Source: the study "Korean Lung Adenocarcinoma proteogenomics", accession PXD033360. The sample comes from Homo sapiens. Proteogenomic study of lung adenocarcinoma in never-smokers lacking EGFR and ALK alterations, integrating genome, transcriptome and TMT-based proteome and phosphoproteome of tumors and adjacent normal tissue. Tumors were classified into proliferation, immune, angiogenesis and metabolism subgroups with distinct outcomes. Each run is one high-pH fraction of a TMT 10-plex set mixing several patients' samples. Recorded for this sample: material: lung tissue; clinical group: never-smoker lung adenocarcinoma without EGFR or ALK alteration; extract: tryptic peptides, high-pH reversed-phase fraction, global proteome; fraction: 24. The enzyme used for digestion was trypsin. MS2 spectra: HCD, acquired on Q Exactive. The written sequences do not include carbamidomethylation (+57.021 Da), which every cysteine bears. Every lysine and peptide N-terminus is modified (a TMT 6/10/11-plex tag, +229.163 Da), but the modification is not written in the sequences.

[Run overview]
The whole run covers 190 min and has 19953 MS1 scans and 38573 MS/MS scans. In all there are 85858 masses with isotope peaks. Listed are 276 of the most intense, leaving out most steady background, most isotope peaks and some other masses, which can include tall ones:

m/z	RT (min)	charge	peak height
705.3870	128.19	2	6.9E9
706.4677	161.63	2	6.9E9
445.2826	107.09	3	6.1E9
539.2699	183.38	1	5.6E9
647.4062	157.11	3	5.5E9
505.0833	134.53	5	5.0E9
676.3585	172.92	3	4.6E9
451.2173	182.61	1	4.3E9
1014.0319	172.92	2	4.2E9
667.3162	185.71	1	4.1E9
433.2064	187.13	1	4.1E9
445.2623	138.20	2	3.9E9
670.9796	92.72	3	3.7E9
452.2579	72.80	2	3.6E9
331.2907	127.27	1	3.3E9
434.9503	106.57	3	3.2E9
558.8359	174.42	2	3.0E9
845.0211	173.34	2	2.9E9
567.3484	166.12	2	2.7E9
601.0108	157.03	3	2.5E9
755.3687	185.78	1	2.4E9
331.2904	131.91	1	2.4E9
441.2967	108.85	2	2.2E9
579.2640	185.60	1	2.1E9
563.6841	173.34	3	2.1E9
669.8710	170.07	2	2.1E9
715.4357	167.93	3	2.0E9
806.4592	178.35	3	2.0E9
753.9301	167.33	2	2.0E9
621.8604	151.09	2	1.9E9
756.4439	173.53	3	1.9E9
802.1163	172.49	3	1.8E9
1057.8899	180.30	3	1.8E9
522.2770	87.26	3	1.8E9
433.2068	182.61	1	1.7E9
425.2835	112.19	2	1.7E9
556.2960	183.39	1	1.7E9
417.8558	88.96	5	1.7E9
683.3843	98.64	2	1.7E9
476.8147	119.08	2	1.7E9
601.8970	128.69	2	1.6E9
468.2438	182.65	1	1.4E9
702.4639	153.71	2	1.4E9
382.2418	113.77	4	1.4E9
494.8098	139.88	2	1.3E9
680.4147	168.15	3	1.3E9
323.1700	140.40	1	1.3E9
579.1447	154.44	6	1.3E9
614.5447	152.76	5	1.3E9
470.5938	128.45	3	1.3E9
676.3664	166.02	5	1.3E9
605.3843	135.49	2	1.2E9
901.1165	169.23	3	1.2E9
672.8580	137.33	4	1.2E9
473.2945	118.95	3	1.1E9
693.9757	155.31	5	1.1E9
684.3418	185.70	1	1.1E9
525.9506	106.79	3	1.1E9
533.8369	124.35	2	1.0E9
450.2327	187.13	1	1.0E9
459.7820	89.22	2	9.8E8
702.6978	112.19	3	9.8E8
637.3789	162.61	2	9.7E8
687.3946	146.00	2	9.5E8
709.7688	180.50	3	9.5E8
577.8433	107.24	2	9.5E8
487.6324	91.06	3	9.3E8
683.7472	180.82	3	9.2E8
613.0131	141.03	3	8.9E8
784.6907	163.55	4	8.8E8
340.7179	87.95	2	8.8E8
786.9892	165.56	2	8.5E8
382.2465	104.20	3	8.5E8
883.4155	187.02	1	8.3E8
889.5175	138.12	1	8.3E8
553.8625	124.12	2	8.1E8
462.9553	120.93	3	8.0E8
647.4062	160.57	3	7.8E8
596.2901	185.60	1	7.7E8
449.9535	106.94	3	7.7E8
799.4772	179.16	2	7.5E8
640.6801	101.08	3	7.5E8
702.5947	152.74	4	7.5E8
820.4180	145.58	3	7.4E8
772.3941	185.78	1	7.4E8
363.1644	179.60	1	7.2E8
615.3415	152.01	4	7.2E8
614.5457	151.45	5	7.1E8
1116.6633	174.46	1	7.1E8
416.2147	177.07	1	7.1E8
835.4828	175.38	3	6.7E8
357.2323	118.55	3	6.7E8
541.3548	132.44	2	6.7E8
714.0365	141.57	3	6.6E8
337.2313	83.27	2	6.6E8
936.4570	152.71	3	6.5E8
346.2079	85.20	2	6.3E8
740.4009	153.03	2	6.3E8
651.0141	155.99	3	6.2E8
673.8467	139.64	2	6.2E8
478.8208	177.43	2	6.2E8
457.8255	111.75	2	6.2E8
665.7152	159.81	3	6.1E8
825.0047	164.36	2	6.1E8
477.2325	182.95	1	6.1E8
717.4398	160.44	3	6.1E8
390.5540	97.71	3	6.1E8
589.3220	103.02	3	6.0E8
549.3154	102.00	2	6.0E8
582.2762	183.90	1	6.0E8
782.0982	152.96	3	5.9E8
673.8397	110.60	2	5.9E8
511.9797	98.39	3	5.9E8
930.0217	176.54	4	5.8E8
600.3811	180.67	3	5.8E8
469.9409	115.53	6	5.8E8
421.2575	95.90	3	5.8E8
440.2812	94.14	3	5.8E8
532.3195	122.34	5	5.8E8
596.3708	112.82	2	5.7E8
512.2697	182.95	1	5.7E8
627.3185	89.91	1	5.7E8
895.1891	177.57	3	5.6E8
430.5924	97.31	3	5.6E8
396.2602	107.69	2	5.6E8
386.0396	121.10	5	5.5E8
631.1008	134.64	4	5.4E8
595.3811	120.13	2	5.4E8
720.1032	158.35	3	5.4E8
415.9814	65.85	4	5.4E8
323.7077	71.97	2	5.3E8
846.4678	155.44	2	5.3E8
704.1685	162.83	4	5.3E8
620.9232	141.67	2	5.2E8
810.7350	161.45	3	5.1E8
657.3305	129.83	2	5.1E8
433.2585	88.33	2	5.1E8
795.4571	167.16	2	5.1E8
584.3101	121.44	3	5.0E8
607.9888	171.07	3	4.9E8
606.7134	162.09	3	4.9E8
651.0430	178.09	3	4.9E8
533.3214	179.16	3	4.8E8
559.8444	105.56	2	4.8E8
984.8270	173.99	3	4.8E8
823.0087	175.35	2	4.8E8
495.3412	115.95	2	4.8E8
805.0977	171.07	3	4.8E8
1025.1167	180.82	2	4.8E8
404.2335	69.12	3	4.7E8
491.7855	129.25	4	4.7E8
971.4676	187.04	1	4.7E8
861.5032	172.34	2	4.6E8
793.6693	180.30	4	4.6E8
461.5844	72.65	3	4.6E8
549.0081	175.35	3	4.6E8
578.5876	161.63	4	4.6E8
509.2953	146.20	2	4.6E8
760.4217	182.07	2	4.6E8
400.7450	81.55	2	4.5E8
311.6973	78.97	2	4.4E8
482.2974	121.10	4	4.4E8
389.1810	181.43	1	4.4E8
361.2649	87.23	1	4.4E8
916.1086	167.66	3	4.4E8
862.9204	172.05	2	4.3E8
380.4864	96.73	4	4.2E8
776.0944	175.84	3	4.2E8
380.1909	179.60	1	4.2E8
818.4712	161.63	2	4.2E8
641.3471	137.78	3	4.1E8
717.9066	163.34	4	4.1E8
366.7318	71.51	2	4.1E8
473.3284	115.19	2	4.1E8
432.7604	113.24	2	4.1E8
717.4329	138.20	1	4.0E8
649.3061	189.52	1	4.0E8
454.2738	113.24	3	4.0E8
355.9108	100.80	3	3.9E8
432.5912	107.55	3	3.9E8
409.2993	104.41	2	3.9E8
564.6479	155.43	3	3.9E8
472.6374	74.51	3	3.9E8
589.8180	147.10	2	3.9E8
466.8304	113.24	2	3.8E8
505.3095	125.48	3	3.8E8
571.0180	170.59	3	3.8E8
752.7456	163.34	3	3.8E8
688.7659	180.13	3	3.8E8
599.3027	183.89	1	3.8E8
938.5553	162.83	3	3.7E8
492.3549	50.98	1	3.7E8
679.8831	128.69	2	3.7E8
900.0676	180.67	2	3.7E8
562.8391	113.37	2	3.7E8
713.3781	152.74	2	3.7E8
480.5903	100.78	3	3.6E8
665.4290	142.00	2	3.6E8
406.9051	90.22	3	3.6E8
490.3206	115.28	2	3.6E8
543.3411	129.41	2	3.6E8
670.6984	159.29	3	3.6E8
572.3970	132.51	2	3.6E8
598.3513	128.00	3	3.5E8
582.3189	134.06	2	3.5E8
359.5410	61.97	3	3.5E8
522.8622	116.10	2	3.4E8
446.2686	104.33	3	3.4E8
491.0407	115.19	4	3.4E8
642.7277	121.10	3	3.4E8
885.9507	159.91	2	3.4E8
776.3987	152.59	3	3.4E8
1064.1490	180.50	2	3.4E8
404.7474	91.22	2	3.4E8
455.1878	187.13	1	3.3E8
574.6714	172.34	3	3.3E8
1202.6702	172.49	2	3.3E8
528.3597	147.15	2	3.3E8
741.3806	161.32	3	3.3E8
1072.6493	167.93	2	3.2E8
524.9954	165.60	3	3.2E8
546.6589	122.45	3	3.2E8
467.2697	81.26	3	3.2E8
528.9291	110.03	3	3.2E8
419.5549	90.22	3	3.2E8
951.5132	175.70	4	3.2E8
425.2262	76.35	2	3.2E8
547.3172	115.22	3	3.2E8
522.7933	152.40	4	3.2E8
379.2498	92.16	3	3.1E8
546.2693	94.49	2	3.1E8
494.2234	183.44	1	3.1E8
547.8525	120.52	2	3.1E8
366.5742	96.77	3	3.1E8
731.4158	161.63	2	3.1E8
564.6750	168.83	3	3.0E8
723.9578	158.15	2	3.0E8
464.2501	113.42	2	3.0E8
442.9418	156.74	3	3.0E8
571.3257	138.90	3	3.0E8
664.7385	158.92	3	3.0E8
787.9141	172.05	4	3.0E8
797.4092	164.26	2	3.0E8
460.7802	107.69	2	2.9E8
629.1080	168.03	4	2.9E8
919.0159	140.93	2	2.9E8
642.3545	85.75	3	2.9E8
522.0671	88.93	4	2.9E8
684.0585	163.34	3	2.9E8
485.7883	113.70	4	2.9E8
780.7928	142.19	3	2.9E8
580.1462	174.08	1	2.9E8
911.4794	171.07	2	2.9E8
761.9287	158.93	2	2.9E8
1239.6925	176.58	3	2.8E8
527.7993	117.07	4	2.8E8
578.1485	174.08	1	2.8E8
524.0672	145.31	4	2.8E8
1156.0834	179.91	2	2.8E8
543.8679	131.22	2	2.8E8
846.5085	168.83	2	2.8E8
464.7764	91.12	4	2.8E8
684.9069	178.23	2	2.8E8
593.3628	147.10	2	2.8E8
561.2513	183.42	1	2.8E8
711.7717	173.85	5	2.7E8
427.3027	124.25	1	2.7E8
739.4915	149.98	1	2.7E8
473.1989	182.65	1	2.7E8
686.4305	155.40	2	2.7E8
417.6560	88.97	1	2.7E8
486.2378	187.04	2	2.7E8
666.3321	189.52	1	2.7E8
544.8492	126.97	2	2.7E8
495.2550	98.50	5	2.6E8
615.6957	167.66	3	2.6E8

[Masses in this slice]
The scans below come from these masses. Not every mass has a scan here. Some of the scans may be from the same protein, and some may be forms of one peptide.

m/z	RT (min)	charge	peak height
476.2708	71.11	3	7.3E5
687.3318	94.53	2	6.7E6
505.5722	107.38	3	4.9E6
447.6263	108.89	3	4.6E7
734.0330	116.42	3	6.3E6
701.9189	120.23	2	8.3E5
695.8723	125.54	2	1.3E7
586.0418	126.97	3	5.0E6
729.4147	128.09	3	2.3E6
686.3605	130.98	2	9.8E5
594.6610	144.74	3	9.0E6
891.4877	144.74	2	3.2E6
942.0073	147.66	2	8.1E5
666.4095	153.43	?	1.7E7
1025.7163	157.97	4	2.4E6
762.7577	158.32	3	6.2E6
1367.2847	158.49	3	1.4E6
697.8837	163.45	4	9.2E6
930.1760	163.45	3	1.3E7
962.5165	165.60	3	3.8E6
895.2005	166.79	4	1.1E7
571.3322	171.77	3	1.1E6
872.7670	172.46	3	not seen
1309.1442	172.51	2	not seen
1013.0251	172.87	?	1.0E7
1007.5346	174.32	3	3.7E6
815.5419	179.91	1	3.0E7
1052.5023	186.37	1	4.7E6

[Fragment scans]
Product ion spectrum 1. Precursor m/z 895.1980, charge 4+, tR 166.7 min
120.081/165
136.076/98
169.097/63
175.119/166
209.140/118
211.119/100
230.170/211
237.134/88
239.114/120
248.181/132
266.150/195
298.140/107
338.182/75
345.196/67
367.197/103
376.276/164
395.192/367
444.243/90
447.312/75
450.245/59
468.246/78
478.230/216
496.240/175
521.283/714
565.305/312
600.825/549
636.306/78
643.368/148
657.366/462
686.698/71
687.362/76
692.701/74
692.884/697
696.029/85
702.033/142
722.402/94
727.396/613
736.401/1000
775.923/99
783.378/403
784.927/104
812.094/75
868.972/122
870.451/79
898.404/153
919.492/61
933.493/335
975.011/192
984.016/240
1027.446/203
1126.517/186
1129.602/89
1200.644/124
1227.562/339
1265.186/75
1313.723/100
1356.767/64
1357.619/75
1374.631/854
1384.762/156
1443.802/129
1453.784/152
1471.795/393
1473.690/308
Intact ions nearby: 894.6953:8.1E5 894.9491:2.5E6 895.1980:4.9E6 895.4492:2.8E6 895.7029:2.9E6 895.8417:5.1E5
Explained peaks:
120.081  imm(F)
169.097  int. PA
175.119  y1
209.140  int. HV-CO
211.119  int. TH-CO
230.170  tag ion
237.134  int. HV
239.114  int. TH
266.150  int. PPA
298.140  int. PAE
338.182  int. THV
345.196  b1
395.192  int. PPAE
444.243  b6(2+)
450.245  y3
496.240  int. PPAET
521.283  y4
565.305  b8(2+)
600.825  b9(2+)
636.306  y5
657.366  b10(2+)
692.884  b11(2+)
702.033  b18(3+)
727.396  b12-H2O(2+)
736.401  b12(2+)
775.923  b13-H2O(2+)
783.378  y6
784.927  b13(2+)
868.972  b15(2+)
870.451  b6-NH3
898.404  y7
933.493  b16(2+)
975.011  b17-H2O(2+)
984.016  b17(2+)
1027.446  y8
1126.517  y9
1129.602  b8
1200.644  b9
1227.562  y10
1313.723  b10
1356.767  a11
1374.631  y11
1384.762  b11
1443.802  a12
1453.784  b12-H2O
1471.795  b12
1473.690  y12
Top hit: DAVRSELEAIASPPAETHVFTVEDFDAFQR via the M+1 peak (prob. 99%)
Protein: Collagen alpha-1(XII) chain (COL12A1, Q99715)

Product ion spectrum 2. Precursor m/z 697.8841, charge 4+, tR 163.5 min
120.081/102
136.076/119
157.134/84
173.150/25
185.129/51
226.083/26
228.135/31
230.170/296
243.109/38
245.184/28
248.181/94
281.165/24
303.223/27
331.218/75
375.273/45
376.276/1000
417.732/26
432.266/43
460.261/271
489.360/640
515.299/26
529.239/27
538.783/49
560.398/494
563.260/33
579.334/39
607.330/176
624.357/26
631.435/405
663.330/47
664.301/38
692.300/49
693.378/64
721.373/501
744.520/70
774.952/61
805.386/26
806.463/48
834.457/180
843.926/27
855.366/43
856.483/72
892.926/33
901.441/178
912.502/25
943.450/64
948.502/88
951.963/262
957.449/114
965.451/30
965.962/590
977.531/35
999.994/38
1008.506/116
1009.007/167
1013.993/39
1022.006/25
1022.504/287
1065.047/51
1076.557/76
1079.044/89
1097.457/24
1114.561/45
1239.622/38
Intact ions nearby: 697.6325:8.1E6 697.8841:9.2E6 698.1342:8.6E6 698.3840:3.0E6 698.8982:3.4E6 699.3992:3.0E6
Explained peaks:
120.081  imm(F)
136.076  imm(Y)
157.134  int. LA-CO
185.129  int. LA
228.135  int. NL
230.170  tag ion
243.109  int. NQ
245.184  y2(2+)
303.223  a1
331.218  b1
376.276  y1
432.266  a2
460.261  b2
489.360  y2
529.239  int. QRDE
560.398  y3
563.260  int. YQRD
579.334  a3
607.330  b3
631.435  y4
693.378  parent-NH3(4+)
721.373  b4
744.520  y5
774.952  y11(2+)
806.463  a5
834.457  b5
843.926  b11(2+)
856.483  y12(2+)
892.926  b12-NH3(2+)
901.441  b12(2+)
948.502  b6
957.449  b13-NH3(2+)
965.962  b13(2+)
977.531  y14(2+)
1013.993  b14-NH3(2+)
1022.504  b14(2+)
1076.557  b7
1079.044  b15(2+)
1114.561  b16(2+)
1239.622  b8
Top hit: TEFNLNQYYQRDELLAAIK via the M+1 peak (prob. 99%)
Protein: Collagen alpha-1(XII) chain (COL12A1, Q99715)

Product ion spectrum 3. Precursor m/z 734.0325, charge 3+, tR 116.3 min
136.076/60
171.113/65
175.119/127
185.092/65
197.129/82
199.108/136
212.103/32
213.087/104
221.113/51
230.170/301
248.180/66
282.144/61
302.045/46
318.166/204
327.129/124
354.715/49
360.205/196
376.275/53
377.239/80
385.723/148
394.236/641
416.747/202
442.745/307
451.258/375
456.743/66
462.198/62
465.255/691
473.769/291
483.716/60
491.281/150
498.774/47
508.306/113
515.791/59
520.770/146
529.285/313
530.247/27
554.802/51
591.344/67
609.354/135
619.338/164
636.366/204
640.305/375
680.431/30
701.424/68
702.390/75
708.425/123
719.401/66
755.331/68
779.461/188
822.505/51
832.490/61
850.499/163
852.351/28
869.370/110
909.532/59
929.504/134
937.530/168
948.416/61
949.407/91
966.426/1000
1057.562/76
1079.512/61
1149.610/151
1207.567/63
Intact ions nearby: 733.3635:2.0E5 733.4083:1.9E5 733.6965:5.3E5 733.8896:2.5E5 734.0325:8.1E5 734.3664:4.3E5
Explained peaks:
136.076  imm(Y)
175.119  y1
230.170  tag ion
327.129  int. PND
377.239  b1
483.716  y8(2+)
491.281  b2
591.344  a3
619.338  b3
640.305  y5
755.331  y6
852.351  y7-NH3
869.370  y7
929.504  b6-CH4SO
948.416  y8-H2O
949.407  y8-NH3
966.426  y8
1057.562  b7-CH4SO
1079.512  y9
1207.567  y10
Top hit: FNQM[Oxidation]LNQIPNDYQSSR (prob. 90%)
Protein: Collagen alpha-1(XII) chain (COL12A1, Q99715)

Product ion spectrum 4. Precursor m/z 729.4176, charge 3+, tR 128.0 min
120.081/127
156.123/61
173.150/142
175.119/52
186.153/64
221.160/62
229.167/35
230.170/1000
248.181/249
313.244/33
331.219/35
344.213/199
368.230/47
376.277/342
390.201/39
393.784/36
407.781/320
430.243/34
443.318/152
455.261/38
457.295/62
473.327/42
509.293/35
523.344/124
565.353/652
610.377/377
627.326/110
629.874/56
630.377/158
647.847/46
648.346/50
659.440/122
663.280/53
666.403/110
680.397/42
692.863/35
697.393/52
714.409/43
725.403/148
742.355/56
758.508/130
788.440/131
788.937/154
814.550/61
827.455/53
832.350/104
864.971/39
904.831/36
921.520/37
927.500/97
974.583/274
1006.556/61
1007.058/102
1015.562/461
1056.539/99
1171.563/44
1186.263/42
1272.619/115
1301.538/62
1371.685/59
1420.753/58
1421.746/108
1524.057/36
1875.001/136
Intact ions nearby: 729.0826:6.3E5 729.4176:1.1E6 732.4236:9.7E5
Explained peaks:
120.081  imm(F)
230.170  tag ion
344.213  b1
376.277  y1
407.781  b3(2+)
457.295  b2
523.344  y2
565.353  b6(2+)
610.377  y3
629.874  b7(2+)
630.377  b7(2+) iso1
680.397  b8(2+)
725.403  y4
788.440  b10(2+)
788.937  b10(2+) iso1
814.550  b3
864.971  y11(2+)
921.520  y12(2+)
927.500  y6
1056.539  y7
1171.563  y8
1272.619  y9
1371.685  y10
Top hit: NLKVTDETTDSFK via the M+1 peak (prob. 99%)
Protein: Collagen alpha-1(XII) chain (COL12A1, Q99715)

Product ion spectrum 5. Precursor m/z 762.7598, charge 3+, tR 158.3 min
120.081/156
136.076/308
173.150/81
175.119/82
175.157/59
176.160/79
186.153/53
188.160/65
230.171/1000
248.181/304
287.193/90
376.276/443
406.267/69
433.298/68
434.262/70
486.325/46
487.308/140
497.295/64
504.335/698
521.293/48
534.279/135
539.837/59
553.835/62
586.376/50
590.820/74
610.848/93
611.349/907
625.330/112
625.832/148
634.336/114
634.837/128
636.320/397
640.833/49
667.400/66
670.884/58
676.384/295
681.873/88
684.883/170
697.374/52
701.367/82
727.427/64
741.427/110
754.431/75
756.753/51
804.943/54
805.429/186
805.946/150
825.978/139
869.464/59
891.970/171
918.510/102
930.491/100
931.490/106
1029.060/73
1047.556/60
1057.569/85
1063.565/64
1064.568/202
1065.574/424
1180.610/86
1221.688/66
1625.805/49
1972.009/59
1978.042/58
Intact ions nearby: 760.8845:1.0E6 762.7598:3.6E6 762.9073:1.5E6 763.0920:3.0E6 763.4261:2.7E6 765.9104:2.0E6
Explained peaks:
120.081  imm(F)
230.171  tag ion
287.193  b1
376.276  y1
406.267  a2
434.262  b2
486.325  y2-H2O
487.308  y2-NH3
497.295  b5(2+)
504.335  y2
521.293  b3
553.835  b6(2+)
586.376  int. DKL
611.349  b7(2+)
636.320  b4
676.384  y4
684.883  b8(2+)
741.427  b9(2+)
756.753  parent-H2O(3+)
805.429  y5
805.946  b10(2+)
825.978  y10(2+)
891.970  b12(2+)
918.510  y6
1065.574  y7
1180.610  y8
1221.688  b7
Top hit: GFSDKLDFLEGDQK (prob. 99%)
Protein: Probable rRNA-processing protein EBP2 (EBNA1BP2, Q99848)

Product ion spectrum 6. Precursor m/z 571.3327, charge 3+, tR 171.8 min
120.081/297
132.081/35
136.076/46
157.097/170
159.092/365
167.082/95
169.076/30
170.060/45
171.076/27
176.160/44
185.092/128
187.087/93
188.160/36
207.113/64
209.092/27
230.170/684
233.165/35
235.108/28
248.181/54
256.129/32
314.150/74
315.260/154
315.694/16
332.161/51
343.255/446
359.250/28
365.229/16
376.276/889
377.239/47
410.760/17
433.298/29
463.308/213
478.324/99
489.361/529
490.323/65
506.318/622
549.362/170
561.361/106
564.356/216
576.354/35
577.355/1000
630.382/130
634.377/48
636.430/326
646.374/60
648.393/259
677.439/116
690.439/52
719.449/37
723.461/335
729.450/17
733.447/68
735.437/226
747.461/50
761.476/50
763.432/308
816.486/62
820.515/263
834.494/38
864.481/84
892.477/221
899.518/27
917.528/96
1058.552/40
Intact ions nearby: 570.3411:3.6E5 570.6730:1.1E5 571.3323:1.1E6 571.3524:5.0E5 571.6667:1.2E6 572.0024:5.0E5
Explained peaks:
120.081  imm(F)
136.076  imm(Y)
157.097  int. PS-CO
159.092  imm(W)
167.082  int. PS-H2O
185.092  int. PS
207.113  int. YA-CO
230.170  tag ion
235.108  int. YA
314.150  int. PSF-H2O
315.260  a1
332.161  int. PSF
343.255  b1
359.250  y1-NH3
376.276  y1
410.760  y5(2+)
478.324  a2
489.361  y2
506.318  b2
549.362  a3
577.355  b3
636.430  y3
723.461  y4
735.437  a4
763.432  b4
820.515  y5
864.481  a5
892.477  b5
1058.552  b7-H2O
Top hit: LYAWEPSFLK (prob. 99%)
Protein: ATP-binding cassette sub-family C member 3 (ABCC3, O15438)

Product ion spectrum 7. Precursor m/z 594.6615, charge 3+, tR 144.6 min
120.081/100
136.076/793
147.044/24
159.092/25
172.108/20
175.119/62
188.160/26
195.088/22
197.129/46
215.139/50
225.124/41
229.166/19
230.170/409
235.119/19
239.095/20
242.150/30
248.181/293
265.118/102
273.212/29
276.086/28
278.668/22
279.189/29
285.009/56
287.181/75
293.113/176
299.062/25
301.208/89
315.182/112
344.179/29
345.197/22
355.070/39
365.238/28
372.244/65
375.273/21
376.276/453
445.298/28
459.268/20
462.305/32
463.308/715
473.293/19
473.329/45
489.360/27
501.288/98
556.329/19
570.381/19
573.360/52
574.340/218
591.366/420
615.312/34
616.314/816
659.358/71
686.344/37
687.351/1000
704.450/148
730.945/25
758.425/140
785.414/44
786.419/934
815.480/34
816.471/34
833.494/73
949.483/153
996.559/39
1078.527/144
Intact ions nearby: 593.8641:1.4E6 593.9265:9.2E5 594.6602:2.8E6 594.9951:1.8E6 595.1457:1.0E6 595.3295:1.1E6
Explained peaks:
136.076  imm(Y)
230.170  tag ion
242.150  int. LQ
265.118  int. YE-CO
273.212  a1
287.181  y3-H2O(2+)
293.113  int. YE
301.208  b1
372.244  b2
376.276  y1
445.298  y2-H2O
463.308  y2
473.293  a3
501.288  b3
573.360  y3-H2O
574.340  y3-NH3
591.366  y3
616.314  b4
659.358  a5
687.351  b5
704.450  y4
758.425  a6
786.419  b6
815.480  y5-H2O
816.471  y5-NH3
833.494  y5
949.483  b7
996.559  y6
1078.527  b8
Top hit: AAEDAVYELQSK (prob. 99%)
Protein: Envoplakin (EVPL, Q92817)

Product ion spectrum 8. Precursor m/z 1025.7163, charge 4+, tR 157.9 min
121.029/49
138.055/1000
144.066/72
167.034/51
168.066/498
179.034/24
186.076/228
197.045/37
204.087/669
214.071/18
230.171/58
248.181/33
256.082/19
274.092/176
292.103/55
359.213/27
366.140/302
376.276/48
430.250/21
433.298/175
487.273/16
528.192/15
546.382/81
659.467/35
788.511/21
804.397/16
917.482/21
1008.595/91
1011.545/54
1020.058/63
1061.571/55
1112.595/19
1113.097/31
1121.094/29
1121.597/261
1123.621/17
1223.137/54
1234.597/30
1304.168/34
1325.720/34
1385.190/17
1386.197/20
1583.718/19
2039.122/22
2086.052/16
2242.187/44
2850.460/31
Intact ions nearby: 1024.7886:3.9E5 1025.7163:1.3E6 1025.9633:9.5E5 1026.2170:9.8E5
Explained peaks:
138.055  ox HexNAc fragment
144.066  ox HexNAc fragment
168.066  ox HexNAc-2H2O
186.076  ox HexNAc-H2O
204.087  ox HexNAc
230.171  tag ion
359.213  b1
366.140  ox HexHexNAc
376.276  y1
430.250  b2
433.298  y2
487.273  b3
528.192  ox Hex2HexNAc
546.382  y3
659.467  y4
788.511  y5
1008.595  y7
1020.058  Y0(2+)
1121.597  Y1(2+)
1123.621  y8
1223.137  Y2(2+)
1304.168  Y3(2+)
1325.720  y10
1385.190  Y4(2+)
2039.122  Y0
2242.187  Y1
Top hit: EAGNITTDGYEILGK carrying about 2061 Da of N-glycan of unsettled composition (prob. 90%)
Protein: Collagen alpha-1(XII) chain (COL12A1, Q99715)

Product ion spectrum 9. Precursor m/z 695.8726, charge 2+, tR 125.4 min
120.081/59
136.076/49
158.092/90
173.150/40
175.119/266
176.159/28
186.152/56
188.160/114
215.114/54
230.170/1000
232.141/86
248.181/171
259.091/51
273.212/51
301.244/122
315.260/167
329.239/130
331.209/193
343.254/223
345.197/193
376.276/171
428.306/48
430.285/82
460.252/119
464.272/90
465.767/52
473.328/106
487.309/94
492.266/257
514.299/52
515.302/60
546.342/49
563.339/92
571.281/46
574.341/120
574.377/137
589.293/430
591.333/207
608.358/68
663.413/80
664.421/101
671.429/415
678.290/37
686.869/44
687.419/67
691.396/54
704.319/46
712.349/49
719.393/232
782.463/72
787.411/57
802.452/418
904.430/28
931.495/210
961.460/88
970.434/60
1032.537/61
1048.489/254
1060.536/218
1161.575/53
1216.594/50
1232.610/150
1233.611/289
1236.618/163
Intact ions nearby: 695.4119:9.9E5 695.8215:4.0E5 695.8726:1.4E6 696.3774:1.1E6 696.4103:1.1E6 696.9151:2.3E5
Explained peaks:
158.092  y1-NH3
175.119  y1
215.114  y2-NH3
230.170  tag ion
232.141  y2
315.260  a1
331.209  y3
343.254  b1
430.285  b2
460.252  y4
487.309  b3
546.342  a4
571.281  y5-H2O
574.341  b4
589.293  y5
686.869  parent-H2O(2+)
687.419  b5
704.319  y6
802.452  b6
904.430  y8
931.495  b7
961.460  y9
1032.537  a8
1048.489  y10
1060.536  b8
Top hit: LSGSLDEEVGR (prob. 99%)
Protein: Envoplakin (EVPL, Q92817)

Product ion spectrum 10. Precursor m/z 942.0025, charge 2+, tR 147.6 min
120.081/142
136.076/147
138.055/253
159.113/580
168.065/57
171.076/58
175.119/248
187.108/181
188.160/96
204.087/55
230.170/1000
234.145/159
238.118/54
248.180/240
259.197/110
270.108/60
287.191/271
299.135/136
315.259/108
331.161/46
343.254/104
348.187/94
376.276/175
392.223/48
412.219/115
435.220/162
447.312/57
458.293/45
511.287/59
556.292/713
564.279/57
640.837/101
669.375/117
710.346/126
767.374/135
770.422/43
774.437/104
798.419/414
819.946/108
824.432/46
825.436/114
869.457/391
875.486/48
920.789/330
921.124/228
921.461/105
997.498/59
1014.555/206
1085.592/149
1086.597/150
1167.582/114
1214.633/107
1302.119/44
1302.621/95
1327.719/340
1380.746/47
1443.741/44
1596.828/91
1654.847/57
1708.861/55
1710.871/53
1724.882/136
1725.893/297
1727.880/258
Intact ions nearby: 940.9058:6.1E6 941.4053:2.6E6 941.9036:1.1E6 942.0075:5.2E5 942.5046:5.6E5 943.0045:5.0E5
Explained peaks:
175.119  y1
230.170  tag ion
259.197  a1
270.108  int. PGD
287.191  b1
299.135  int. PSN
412.219  int. PSNL
511.287  int. PSNLV
556.292  b4
669.375  b5
770.422  a6
798.419  b6
869.457  b7
1014.555  y9
1085.592  y10
1086.597  y10 iso1
1167.582  b10
1214.633  y11
1327.719  y12
1596.828  y15
Top hit: GPGDLEAPSNLVISER (prob. 90%)
Protein: Collagen alpha-1(XII) chain (COL12A1, Q99715)

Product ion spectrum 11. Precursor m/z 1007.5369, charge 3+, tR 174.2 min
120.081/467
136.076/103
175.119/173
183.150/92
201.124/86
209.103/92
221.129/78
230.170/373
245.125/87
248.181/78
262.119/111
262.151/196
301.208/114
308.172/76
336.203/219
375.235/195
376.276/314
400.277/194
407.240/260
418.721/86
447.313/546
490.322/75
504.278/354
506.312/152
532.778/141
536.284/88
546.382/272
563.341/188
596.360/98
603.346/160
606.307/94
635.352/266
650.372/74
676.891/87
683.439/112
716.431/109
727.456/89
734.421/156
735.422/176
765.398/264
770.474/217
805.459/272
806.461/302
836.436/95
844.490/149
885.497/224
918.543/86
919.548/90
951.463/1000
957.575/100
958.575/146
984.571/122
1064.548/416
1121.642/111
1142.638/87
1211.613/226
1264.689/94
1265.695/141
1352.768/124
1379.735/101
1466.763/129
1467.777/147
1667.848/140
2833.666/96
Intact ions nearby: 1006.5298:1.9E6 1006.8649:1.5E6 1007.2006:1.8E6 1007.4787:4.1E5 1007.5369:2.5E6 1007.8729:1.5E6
Explained peaks:
120.081  imm(F)
136.076  imm(Y)
201.124  int. LS
230.170  tag ion
301.208  b1
308.172  int. HVA
376.276  y1
400.277  b2
447.313  y2
546.382  y3
563.341  b3
650.372  b4
676.891  y11(2+)
683.439  y4
765.398  b5
770.474  y5
836.436  b6
885.497  y6
951.463  b7
984.571  y7
1064.548  b8
1142.638  y9
1211.613  b9
1352.768  y11
1667.848  b13
Top hit: AVYSDADIFLLDDPLSAVDSHVAK via the M+1 peak (prob. 99%)
Protein: ATP-binding cassette sub-family C member 3 (ABCC3, O15438)

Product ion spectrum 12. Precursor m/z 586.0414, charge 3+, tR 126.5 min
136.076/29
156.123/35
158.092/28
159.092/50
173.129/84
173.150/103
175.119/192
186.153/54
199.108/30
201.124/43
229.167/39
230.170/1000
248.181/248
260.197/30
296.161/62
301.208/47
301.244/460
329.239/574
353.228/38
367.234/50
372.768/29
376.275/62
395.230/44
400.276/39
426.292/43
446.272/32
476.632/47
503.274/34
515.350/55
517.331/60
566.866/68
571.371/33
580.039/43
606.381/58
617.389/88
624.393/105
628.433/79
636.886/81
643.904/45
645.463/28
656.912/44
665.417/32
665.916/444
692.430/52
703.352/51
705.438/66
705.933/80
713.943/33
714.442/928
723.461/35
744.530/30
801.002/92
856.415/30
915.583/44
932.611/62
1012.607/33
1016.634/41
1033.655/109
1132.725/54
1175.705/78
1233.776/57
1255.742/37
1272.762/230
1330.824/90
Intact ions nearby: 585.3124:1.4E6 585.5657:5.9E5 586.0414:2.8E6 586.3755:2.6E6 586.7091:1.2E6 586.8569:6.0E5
Explained peaks:
158.092  y1-NH3
173.129  int. TV-CO
175.119  y1
199.108  int. PT
201.124  int. TV
230.170  tag ion
296.161  int. PPT
301.244  a1
329.239  b1
372.768  y4(2+)
395.230  int. PPTV
426.292  b2
476.632  y11(3+)
515.350  y2-NH3
517.331  y7(2+)
566.866  y8(2+)
580.039  parent-H2O(3+)
606.381  b4-H2O
617.389  y9(2+)
624.393  b4
628.433  y3-NH3
645.463  y3
656.912  y10-H2O(2+)
665.916  y10(2+)
705.933  y11-NH3(2+)
714.442  y11(2+)
723.461  b5
744.530  y4
915.583  y6-NH3
932.611  y6
1016.634  y7-NH3
1033.655  y7
1132.725  y8
1233.776  y9
1330.824  y10
Top hit: VPPTVTSTVLKR (prob. 99%)
Protein: Collagen alpha-1(XII) chain (COL12A1, Q99715)

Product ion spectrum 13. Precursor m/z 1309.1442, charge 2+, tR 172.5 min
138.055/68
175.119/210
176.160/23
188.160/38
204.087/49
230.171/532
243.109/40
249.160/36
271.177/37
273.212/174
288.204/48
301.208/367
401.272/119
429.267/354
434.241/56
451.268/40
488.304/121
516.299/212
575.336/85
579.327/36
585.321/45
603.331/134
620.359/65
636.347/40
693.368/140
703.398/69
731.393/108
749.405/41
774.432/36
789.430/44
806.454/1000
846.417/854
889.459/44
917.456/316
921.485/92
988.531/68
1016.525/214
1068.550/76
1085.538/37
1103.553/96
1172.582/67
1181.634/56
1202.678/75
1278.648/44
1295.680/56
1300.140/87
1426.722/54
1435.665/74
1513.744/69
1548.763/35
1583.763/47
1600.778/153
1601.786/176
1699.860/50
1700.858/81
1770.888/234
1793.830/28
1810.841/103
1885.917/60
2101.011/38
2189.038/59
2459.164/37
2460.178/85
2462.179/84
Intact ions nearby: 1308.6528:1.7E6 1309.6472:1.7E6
Explained peaks:
175.119  y1
230.171  tag ion
243.109  int. GGQ
271.177  y2-NH3
273.212  a1
288.204  y2
301.208  b1
401.272  a2
429.267  b2
434.241  y3-NH3
451.268  y3
488.304  a3
516.299  b3
575.336  a4
579.327  y4
585.321  b4-H2O
603.331  b4
636.347  y5
693.368  y6
703.398  a5
731.393  b5
789.430  y7-NH3
806.454  y7
846.417  b6
889.459  a7
917.456  b7
921.485  y8
988.531  a8
1016.525  b8
1068.550  y9
1085.538  b9-H2O
1103.553  b9
1172.582  b10-H2O
1181.634  y10
1278.648  y11-NH3
1295.680  y11
1300.140  parent-NH3(2+)
1426.722  y12
1435.665  b12
1513.744  y13
1548.763  b13
1583.763  y14-NH3
1600.778  y14
1601.786  y14 iso1
1699.860  y15
1700.858  y15 iso1
1770.888  y16
1793.830  b15-NH3
1810.841  b15
1885.917  y17
2101.011  y19
Top hit: AQSSQDAVSSMNLFDLGGQYLR via the M+1 peak (prob. 99%)
Protein: Poly(U)-binding-splicing factor PUF60 (PUF60, Q9UHX1)

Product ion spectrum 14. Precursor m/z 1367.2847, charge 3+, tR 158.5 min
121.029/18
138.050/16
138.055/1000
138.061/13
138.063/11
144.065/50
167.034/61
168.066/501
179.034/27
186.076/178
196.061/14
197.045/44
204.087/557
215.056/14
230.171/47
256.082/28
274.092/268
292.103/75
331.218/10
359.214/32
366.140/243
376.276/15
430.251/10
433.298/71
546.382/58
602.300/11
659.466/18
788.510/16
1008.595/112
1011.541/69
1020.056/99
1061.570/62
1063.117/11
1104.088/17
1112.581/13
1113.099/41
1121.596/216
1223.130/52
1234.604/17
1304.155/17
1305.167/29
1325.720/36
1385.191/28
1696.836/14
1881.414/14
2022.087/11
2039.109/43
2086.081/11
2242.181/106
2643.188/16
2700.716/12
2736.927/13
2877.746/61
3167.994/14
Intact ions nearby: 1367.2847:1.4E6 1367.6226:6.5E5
Explained peaks:
138.055  ox HexNAc fragment
144.065  ox HexNAc fragment
168.066  ox HexNAc-2H2O
186.076  ox HexNAc-H2O
204.087  ox HexNAc
230.171  tag ion
331.218  a1
359.214  b1
366.140  ox HexHexNAc
376.276  y1
430.251  b2
433.298  y2
546.382  y3
659.466  y4
788.510  y5
1008.595  y7
1020.056  Y0(2+)
1121.596  Y1(2+)
1223.130  Y2(2+)
1304.155  Y3(2+)
1325.720  y10
1385.191  Y4(2+)
2039.109  Y0
2242.181  Y1
Top hit: EAGNITTDGYEILGK, glycosylated (about 2061 Da of glycan, composition uncertain) (prob. 90%)
Protein: Collagen alpha-1(XII) chain (COL12A1, Q99715)

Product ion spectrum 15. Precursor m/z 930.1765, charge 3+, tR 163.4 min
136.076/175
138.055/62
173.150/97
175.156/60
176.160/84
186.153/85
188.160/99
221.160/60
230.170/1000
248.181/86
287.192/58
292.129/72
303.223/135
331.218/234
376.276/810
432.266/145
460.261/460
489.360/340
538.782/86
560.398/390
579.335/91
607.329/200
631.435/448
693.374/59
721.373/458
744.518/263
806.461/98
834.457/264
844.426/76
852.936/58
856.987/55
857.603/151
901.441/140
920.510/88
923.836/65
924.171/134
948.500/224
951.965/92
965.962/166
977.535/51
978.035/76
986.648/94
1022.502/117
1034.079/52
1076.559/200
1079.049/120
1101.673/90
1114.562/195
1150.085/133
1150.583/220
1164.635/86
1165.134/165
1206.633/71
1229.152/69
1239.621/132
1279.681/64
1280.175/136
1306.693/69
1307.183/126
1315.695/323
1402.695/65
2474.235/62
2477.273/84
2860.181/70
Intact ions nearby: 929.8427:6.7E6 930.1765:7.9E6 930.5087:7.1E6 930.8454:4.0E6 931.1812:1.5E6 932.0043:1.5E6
Explained peaks:
136.076  imm(Y)
230.170  tag ion
292.129  int. QY
303.223  a1
331.218  b1
376.276  y1
432.266  a2
460.261  b2
489.360  y2
560.398  y3
579.335  a3
607.329  b3
631.435  y4
693.374  a4
721.373  b4
744.518  y5
806.461  a5
834.457  b5
857.603  y6
901.441  b12(2+)
920.510  y13(2+)
923.836  parent-H2O(3+)
924.171  parent-NH3(3+)
948.500  b6
965.962  b13(2+)
977.535  y14(2+)
978.035  y14(2+) iso1
986.648  y7
1022.502  b14(2+)
1034.079  y15(2+)
1076.559  b7
1079.049  b15(2+)
1101.673  y8
1114.562  b16(2+)
1150.085  b17(2+)
1150.583  b17(2+) iso1
1164.635  y17(2+)
1165.134  y17(2+) iso1
1206.633  b18(2+)
1229.152  y18(2+)
1239.621  b8
1402.695  b9
Top hit: TEFNLNQYYQRDELLAAIK via the M+1 peak (prob. 99%)
Protein: Collagen alpha-1(XII) chain (COL12A1, Q99715)

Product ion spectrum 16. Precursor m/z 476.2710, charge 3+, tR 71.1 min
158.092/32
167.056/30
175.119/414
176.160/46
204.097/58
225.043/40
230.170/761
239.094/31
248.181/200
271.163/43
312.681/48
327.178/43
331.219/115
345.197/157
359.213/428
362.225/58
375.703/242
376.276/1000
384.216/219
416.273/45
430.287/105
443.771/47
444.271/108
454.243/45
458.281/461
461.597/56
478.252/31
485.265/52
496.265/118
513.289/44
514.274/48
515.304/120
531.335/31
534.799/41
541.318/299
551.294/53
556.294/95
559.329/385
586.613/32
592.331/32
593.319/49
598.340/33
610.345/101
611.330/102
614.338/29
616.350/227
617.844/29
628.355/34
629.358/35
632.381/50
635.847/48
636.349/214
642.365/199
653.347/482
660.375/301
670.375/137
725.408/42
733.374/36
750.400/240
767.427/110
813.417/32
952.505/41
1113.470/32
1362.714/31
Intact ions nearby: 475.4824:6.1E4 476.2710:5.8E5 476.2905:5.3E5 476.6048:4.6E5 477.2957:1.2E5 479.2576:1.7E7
Explained peaks:
158.092  y1-NH3
175.119  y1
230.170  tag ion
327.178  y5-NH3(2+)
331.219  y2
359.213  b1
375.703  y6-NH3(2+)
384.216  y6(2+)
430.287  a2
458.281  b2
485.265  y8(2+)
496.265  int. PNQR
531.335  a3
534.799  y9(2+)
541.318  b3-H2O
556.294  y4-NH3
559.329  b3
593.319  int. PPNQR
617.844  b9-H2O(2+)
632.381  a4
642.365  b4-H2O
653.347  y5-NH3
660.375  b4
670.375  y5
750.400  y6-NH3
767.427  y6
952.505  y8-NH3
Top hit: EVTTPPNQRR (prob. 99%)
Protein: Collagen alpha-1(XII) chain (COL12A1, Q99715)

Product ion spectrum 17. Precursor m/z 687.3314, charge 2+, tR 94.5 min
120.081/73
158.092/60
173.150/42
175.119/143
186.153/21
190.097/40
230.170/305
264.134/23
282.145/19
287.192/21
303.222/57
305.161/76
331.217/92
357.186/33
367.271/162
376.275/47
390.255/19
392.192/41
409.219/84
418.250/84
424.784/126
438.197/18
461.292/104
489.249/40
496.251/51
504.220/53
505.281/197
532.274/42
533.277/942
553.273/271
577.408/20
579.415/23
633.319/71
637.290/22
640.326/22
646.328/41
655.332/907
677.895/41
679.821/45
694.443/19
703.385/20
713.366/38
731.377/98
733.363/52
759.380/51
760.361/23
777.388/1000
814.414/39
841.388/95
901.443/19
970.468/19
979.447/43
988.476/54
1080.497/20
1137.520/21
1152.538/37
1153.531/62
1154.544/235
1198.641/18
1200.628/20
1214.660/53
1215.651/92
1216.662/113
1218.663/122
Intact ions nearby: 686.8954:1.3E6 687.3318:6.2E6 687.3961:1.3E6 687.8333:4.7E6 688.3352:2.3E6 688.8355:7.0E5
Explained peaks:
120.081  imm(F)
158.092  y1-NH3
175.119  y1
230.170  tag ion
303.222  a1
305.161  y2-NH3
331.217  b1
390.255  a2
392.192  y3-NH3
409.219  y3
418.250  b2
496.251  y4
505.281  a3
533.277  b3
655.332  parent-CH4SO(2+)
703.385  a5
713.366  b5-H2O
731.377  b5
777.388  y7-CH4SO
814.414  b6-CH4SO
841.388  y7
901.443  b7-CH4SO
979.447  y9-CH4SO
988.476  b8-CH4SO
Top hit: TSDPTM[Oxidation]SSFR (prob. 99%)
Protein: Collagen alpha-1(XII) chain (COL12A1, Q99715)

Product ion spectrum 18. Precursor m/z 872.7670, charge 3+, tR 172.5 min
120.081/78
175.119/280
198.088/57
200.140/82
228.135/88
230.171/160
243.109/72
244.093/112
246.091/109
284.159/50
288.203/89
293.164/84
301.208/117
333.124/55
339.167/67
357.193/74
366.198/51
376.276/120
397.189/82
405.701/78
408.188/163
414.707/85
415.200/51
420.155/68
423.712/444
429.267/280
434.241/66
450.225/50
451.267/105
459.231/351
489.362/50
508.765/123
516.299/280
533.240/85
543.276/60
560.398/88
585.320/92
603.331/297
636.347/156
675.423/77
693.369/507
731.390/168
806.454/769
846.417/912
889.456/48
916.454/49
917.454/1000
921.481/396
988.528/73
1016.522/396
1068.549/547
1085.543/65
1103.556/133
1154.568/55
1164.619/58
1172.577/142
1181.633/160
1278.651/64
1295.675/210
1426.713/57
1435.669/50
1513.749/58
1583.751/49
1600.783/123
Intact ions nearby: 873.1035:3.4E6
Explained peaks:
120.081  imm(F)
175.119  y1
200.140  int. NL-CO
228.135  int. NL
230.171  tag ion
243.109  int. GGQ
244.093  int. QD
246.091  int. MN
288.203  y2
301.208  b1
333.124  int. SMN
420.155  int. SSMN
429.267  b2
434.241  y3-NH3
451.267  y3
516.299  b3
585.320  b4-H2O
603.331  b4
636.347  y5
693.369  y6
731.390  b5
806.454  y7
846.417  b6
889.456  a7
917.454  b7
921.481  y8
988.528  a8
1016.522  b8
1068.549  y9
1085.543  b9-H2O
1103.556  b9
1172.577  b10-H2O
1181.633  y10
1278.651  y11-NH3
1295.675  y11
1426.713  y12
1435.669  b12
1513.749  y13
1583.751  y14-NH3
1600.783  y14
Top hit: AQSSQDAVSSMNLFDLGGQYLR (prob. 99%)
Protein: Poly(U)-binding-splicing factor PUF60 (PUF60, Q9UHX1)

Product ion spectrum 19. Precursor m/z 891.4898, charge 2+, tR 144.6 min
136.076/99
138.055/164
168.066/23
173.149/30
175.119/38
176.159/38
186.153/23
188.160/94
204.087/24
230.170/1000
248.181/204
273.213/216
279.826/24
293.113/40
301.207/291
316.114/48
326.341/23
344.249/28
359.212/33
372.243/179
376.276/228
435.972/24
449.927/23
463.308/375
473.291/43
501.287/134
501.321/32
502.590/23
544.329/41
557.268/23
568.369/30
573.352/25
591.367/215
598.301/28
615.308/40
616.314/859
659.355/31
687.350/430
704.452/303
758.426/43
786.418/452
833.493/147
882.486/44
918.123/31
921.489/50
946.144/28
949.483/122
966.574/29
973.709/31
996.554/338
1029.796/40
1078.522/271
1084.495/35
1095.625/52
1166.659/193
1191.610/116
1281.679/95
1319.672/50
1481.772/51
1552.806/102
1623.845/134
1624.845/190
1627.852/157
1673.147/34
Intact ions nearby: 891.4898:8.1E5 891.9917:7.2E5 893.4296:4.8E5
Same neutral mass as scan 7, at another charge and at about the same time. Recurring here: that scan's b7, b8, y1, y2, y3, y4, y5 and y6.
Explained peaks:
136.076  imm(Y)
230.170  tag ion
273.213  a1
293.113  int. YE
301.207  b1
316.114  int. AED
344.249  a2
372.243  b2
376.276  y1
463.308  y2
473.291  a3
501.287  b3
573.352  y3-H2O
591.367  y3
598.301  b4-H2O
616.314  b4
659.355  a5
687.350  b5
704.452  y4
758.426  a6
786.418  b6
833.493  y5
882.486  parent-H2O(2+)
921.489  a7
949.483  b7
996.554  y6
1078.522  b8
1095.625  y7
1166.659  y8
1191.610  b9
1281.679  y9
1319.672  b10
1481.772  y11
Top hit: AAEDAVYELQSK (prob. 99%)
Protein: Envoplakin (EVPL, Q92817)

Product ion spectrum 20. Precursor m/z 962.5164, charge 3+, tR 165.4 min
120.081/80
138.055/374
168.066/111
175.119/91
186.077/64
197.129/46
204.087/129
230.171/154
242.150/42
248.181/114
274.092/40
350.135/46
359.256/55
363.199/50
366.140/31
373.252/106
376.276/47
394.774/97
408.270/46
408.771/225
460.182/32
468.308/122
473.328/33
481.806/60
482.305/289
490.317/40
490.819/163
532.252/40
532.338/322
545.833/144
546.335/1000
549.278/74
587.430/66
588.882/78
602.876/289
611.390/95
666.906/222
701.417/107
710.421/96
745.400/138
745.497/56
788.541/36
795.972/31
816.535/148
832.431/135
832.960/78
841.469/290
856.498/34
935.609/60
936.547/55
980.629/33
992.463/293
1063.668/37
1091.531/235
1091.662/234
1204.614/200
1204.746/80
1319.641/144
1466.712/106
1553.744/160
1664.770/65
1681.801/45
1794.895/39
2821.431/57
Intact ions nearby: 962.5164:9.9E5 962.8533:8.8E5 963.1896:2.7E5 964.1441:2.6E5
Explained peaks:
120.081  imm(F)
175.119  y1
197.129  int. PV
230.171  tag ion
242.150  int. QI
350.135  int. SFD
363.199  y3
373.252  b3(2+)
408.771  b4(2+)
482.305  b5(2+)
532.252  y4-NH3
546.335  b6(2+)
549.278  y4
587.430  b1
602.876  b7(2+)
666.906  b8(2+)
701.417  b9-H2O(2+)
710.421  b9(2+)
745.400  y6
745.497  b3
788.541  a4
816.535  b4
832.431  y7
832.960  b11-NH3(2+)
841.469  b11(2+)
992.463  y8
1063.668  a6
1091.531  y9
1091.662  b6
1204.614  y10
1204.746  b7
1319.641  y11
1466.712  y12
1553.744  y13
1664.770  y14-NH3
1681.801  y14
1794.895  y15
Top hit: KSAAFQIQSFDIVCSPVWTSR (prob. 99%)
Protein: Collagen alpha-1(XII) chain (COL12A1, Q99715)

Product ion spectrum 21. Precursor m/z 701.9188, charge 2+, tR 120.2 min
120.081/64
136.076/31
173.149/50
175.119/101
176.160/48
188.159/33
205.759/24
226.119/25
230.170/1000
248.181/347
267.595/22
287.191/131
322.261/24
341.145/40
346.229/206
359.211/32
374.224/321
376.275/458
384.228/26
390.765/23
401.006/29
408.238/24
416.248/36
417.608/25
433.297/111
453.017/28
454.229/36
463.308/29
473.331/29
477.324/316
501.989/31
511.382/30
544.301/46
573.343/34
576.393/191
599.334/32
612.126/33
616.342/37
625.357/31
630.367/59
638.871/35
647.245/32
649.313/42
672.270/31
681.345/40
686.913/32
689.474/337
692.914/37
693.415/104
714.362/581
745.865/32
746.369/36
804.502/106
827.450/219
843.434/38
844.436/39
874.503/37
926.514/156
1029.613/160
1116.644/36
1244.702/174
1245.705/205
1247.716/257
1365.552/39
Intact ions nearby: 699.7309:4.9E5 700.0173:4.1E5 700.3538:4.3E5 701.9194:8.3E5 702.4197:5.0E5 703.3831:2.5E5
Explained peaks:
226.119  int. PQ
230.170  tag ion
287.191  b1
341.145  int. PQD
346.229  a2
374.224  b2
376.275  y1
454.229  int. PQDL
477.324  y2
576.393  y3
599.334  b4
689.474  y4
692.914  parent-H2O(2+)
714.362  b5
804.502  y5
827.450  b6
926.514  b7
1029.613  y7
1116.644  y8
Top hit: GSPQDLVTK (prob. 99%)
Protein: Collagen alpha-1(XII) chain (COL12A1, Q99715)

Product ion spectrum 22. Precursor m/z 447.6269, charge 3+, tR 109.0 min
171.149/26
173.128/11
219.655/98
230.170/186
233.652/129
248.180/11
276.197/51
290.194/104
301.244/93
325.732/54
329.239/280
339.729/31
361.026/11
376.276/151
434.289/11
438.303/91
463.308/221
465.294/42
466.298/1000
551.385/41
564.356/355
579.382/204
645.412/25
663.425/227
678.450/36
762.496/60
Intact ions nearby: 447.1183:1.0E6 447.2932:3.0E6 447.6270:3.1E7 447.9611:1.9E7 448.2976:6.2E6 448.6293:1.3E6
Explained peaks:
230.170  tag ion
233.652  b2(2+)
290.194  b3(2+)
301.244  a1
329.239  b1
339.729  b4(2+)
376.276  y1
438.303  a2
463.308  y2
466.298  b2
551.385  a3
564.356  y3
579.382  b3
645.412  y4-H2O
663.425  y4
678.450  b4
762.496  y5
Top hit: VHIVVTSK (prob. 99%)
Protein: Collagen alpha-1(XII) chain (COL12A1, Q99715)

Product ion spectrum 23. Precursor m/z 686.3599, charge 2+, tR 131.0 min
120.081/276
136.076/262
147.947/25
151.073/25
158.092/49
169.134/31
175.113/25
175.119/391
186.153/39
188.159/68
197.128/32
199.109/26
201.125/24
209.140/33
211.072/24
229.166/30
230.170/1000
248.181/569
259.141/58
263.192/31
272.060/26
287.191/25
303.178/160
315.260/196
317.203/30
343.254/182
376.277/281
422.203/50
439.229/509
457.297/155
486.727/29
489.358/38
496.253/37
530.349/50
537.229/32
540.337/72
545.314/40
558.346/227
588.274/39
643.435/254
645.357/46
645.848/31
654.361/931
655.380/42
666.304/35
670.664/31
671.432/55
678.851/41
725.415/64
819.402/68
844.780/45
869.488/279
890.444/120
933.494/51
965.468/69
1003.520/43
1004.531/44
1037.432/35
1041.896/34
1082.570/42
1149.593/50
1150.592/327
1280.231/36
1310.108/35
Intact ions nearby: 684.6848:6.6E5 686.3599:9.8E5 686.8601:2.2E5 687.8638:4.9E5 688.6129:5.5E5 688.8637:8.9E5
Explained peaks:
136.076  imm(Y)
158.092  y1-NH3
175.119  y1
230.170  tag ion
259.141  y2-NH3
315.260  a1
343.254  b1
422.203  y3-NH3
439.229  y3
457.297  b2
530.349  a3
537.229  y4-NH3
540.337  b3-H2O
558.346  b3
643.435  a4
654.361  parent-CH4SO(2+)
671.432  b4
869.488  b6-CH4SO
933.494  b6
965.468  y8-CH4SO
Top hit: LNTIM[Oxidation]DYTR (prob. 99%)
Protein: ATP-binding cassette sub-family C member 3 (ABCC3, O15438) (or a close relative)

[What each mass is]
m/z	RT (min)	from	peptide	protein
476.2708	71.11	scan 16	EVTTPPNQRR	COL12A1
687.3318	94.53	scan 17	TSDPTM[Oxidation]SSFR	COL12A1
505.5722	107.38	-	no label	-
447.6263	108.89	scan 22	VHIVVTSK	COL12A1
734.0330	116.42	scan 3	FNQM[Oxidation]LNQIPNDYQSSR	COL12A1
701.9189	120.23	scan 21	GSPQDLVTK	COL12A1
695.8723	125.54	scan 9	LSGSLDEEVGR	EVPL
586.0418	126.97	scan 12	VPPTVTSTVLKR	COL12A1
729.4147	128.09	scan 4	NLKVTDETTDSFK via the M+1 peak	COL12A1
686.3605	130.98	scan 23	LNTIM[Oxidation]DYTR	ABCC3 (or a close relative)
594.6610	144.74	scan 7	AAEDAVYELQSK	EVPL
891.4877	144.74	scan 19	AAEDAVYELQSK	EVPL
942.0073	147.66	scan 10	GPGDLEAPSNLVISER	COL12A1
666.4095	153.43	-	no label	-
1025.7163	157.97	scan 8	EAGNITTDGYEILGK carrying about 2061 Da of N-glycan of unsettled composition	COL12A1
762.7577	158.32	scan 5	GFSDKLDFLEGDQK	EBNA1BP2
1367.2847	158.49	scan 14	EAGNITTDGYEILGK, glycosylated (about 2061 Da of glycan, composition uncertain)	COL12A1
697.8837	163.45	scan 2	TEFNLNQYYQRDELLAAIK via the M+1 peak	COL12A1
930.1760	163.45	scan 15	TEFNLNQYYQRDELLAAIK via the M+1 peak	COL12A1
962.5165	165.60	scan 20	KSAAFQIQSFDIVCSPVWTSR	COL12A1
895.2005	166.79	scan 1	DAVRSELEAIASPPAETHVFTVEDFDAFQR via the M+1 peak	COL12A1
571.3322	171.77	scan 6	LYAWEPSFLK	ABCC3
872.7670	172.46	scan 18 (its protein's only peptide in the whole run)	AQSSQDAVSSMNLFDLGGQYLR	PUF60 (rests on one peptide)
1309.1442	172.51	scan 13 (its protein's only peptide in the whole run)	AQSSQDAVSSMNLFDLGGQYLR via the M+1 peak	PUF60 (rests on one peptide)
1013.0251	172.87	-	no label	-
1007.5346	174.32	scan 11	AVYSDADIFLLDDPLSAVDSHVAK via the M+1 peak	ABCC3
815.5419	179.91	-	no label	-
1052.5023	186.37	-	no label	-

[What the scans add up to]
- Scans 1, 2, 3, 4, 8, 10, 12, 14, 15, 16, 17, 20, 21 and 22: 12 peptides of Collagen alpha-1(XII) chain (COL12A1, Q99715). These scans cover residues 190-208, 578-607, 728-740, 767-776, 906-914, 1043-1054, 1095-1104, 1381-1396, 2651-2658, 2676-2690, 2697-2717 and 2923-2938 of its 3063 residues.
- Scans 6, 11 and 23: 3 peptides of ATP-binding cassette sub-family C member 3 (ABCC3, O15438). These scans cover residues 503-512, 764-787 and 1484-1492 of its 1527 residues. 1 of the peptides could also come from a close relative.
- Scans 7, 9 and 19: 2 peptides of Envoplakin (EVPL, Q92817). These scans cover residues 1346-1357 and 1391-1401 of its 2033 residues.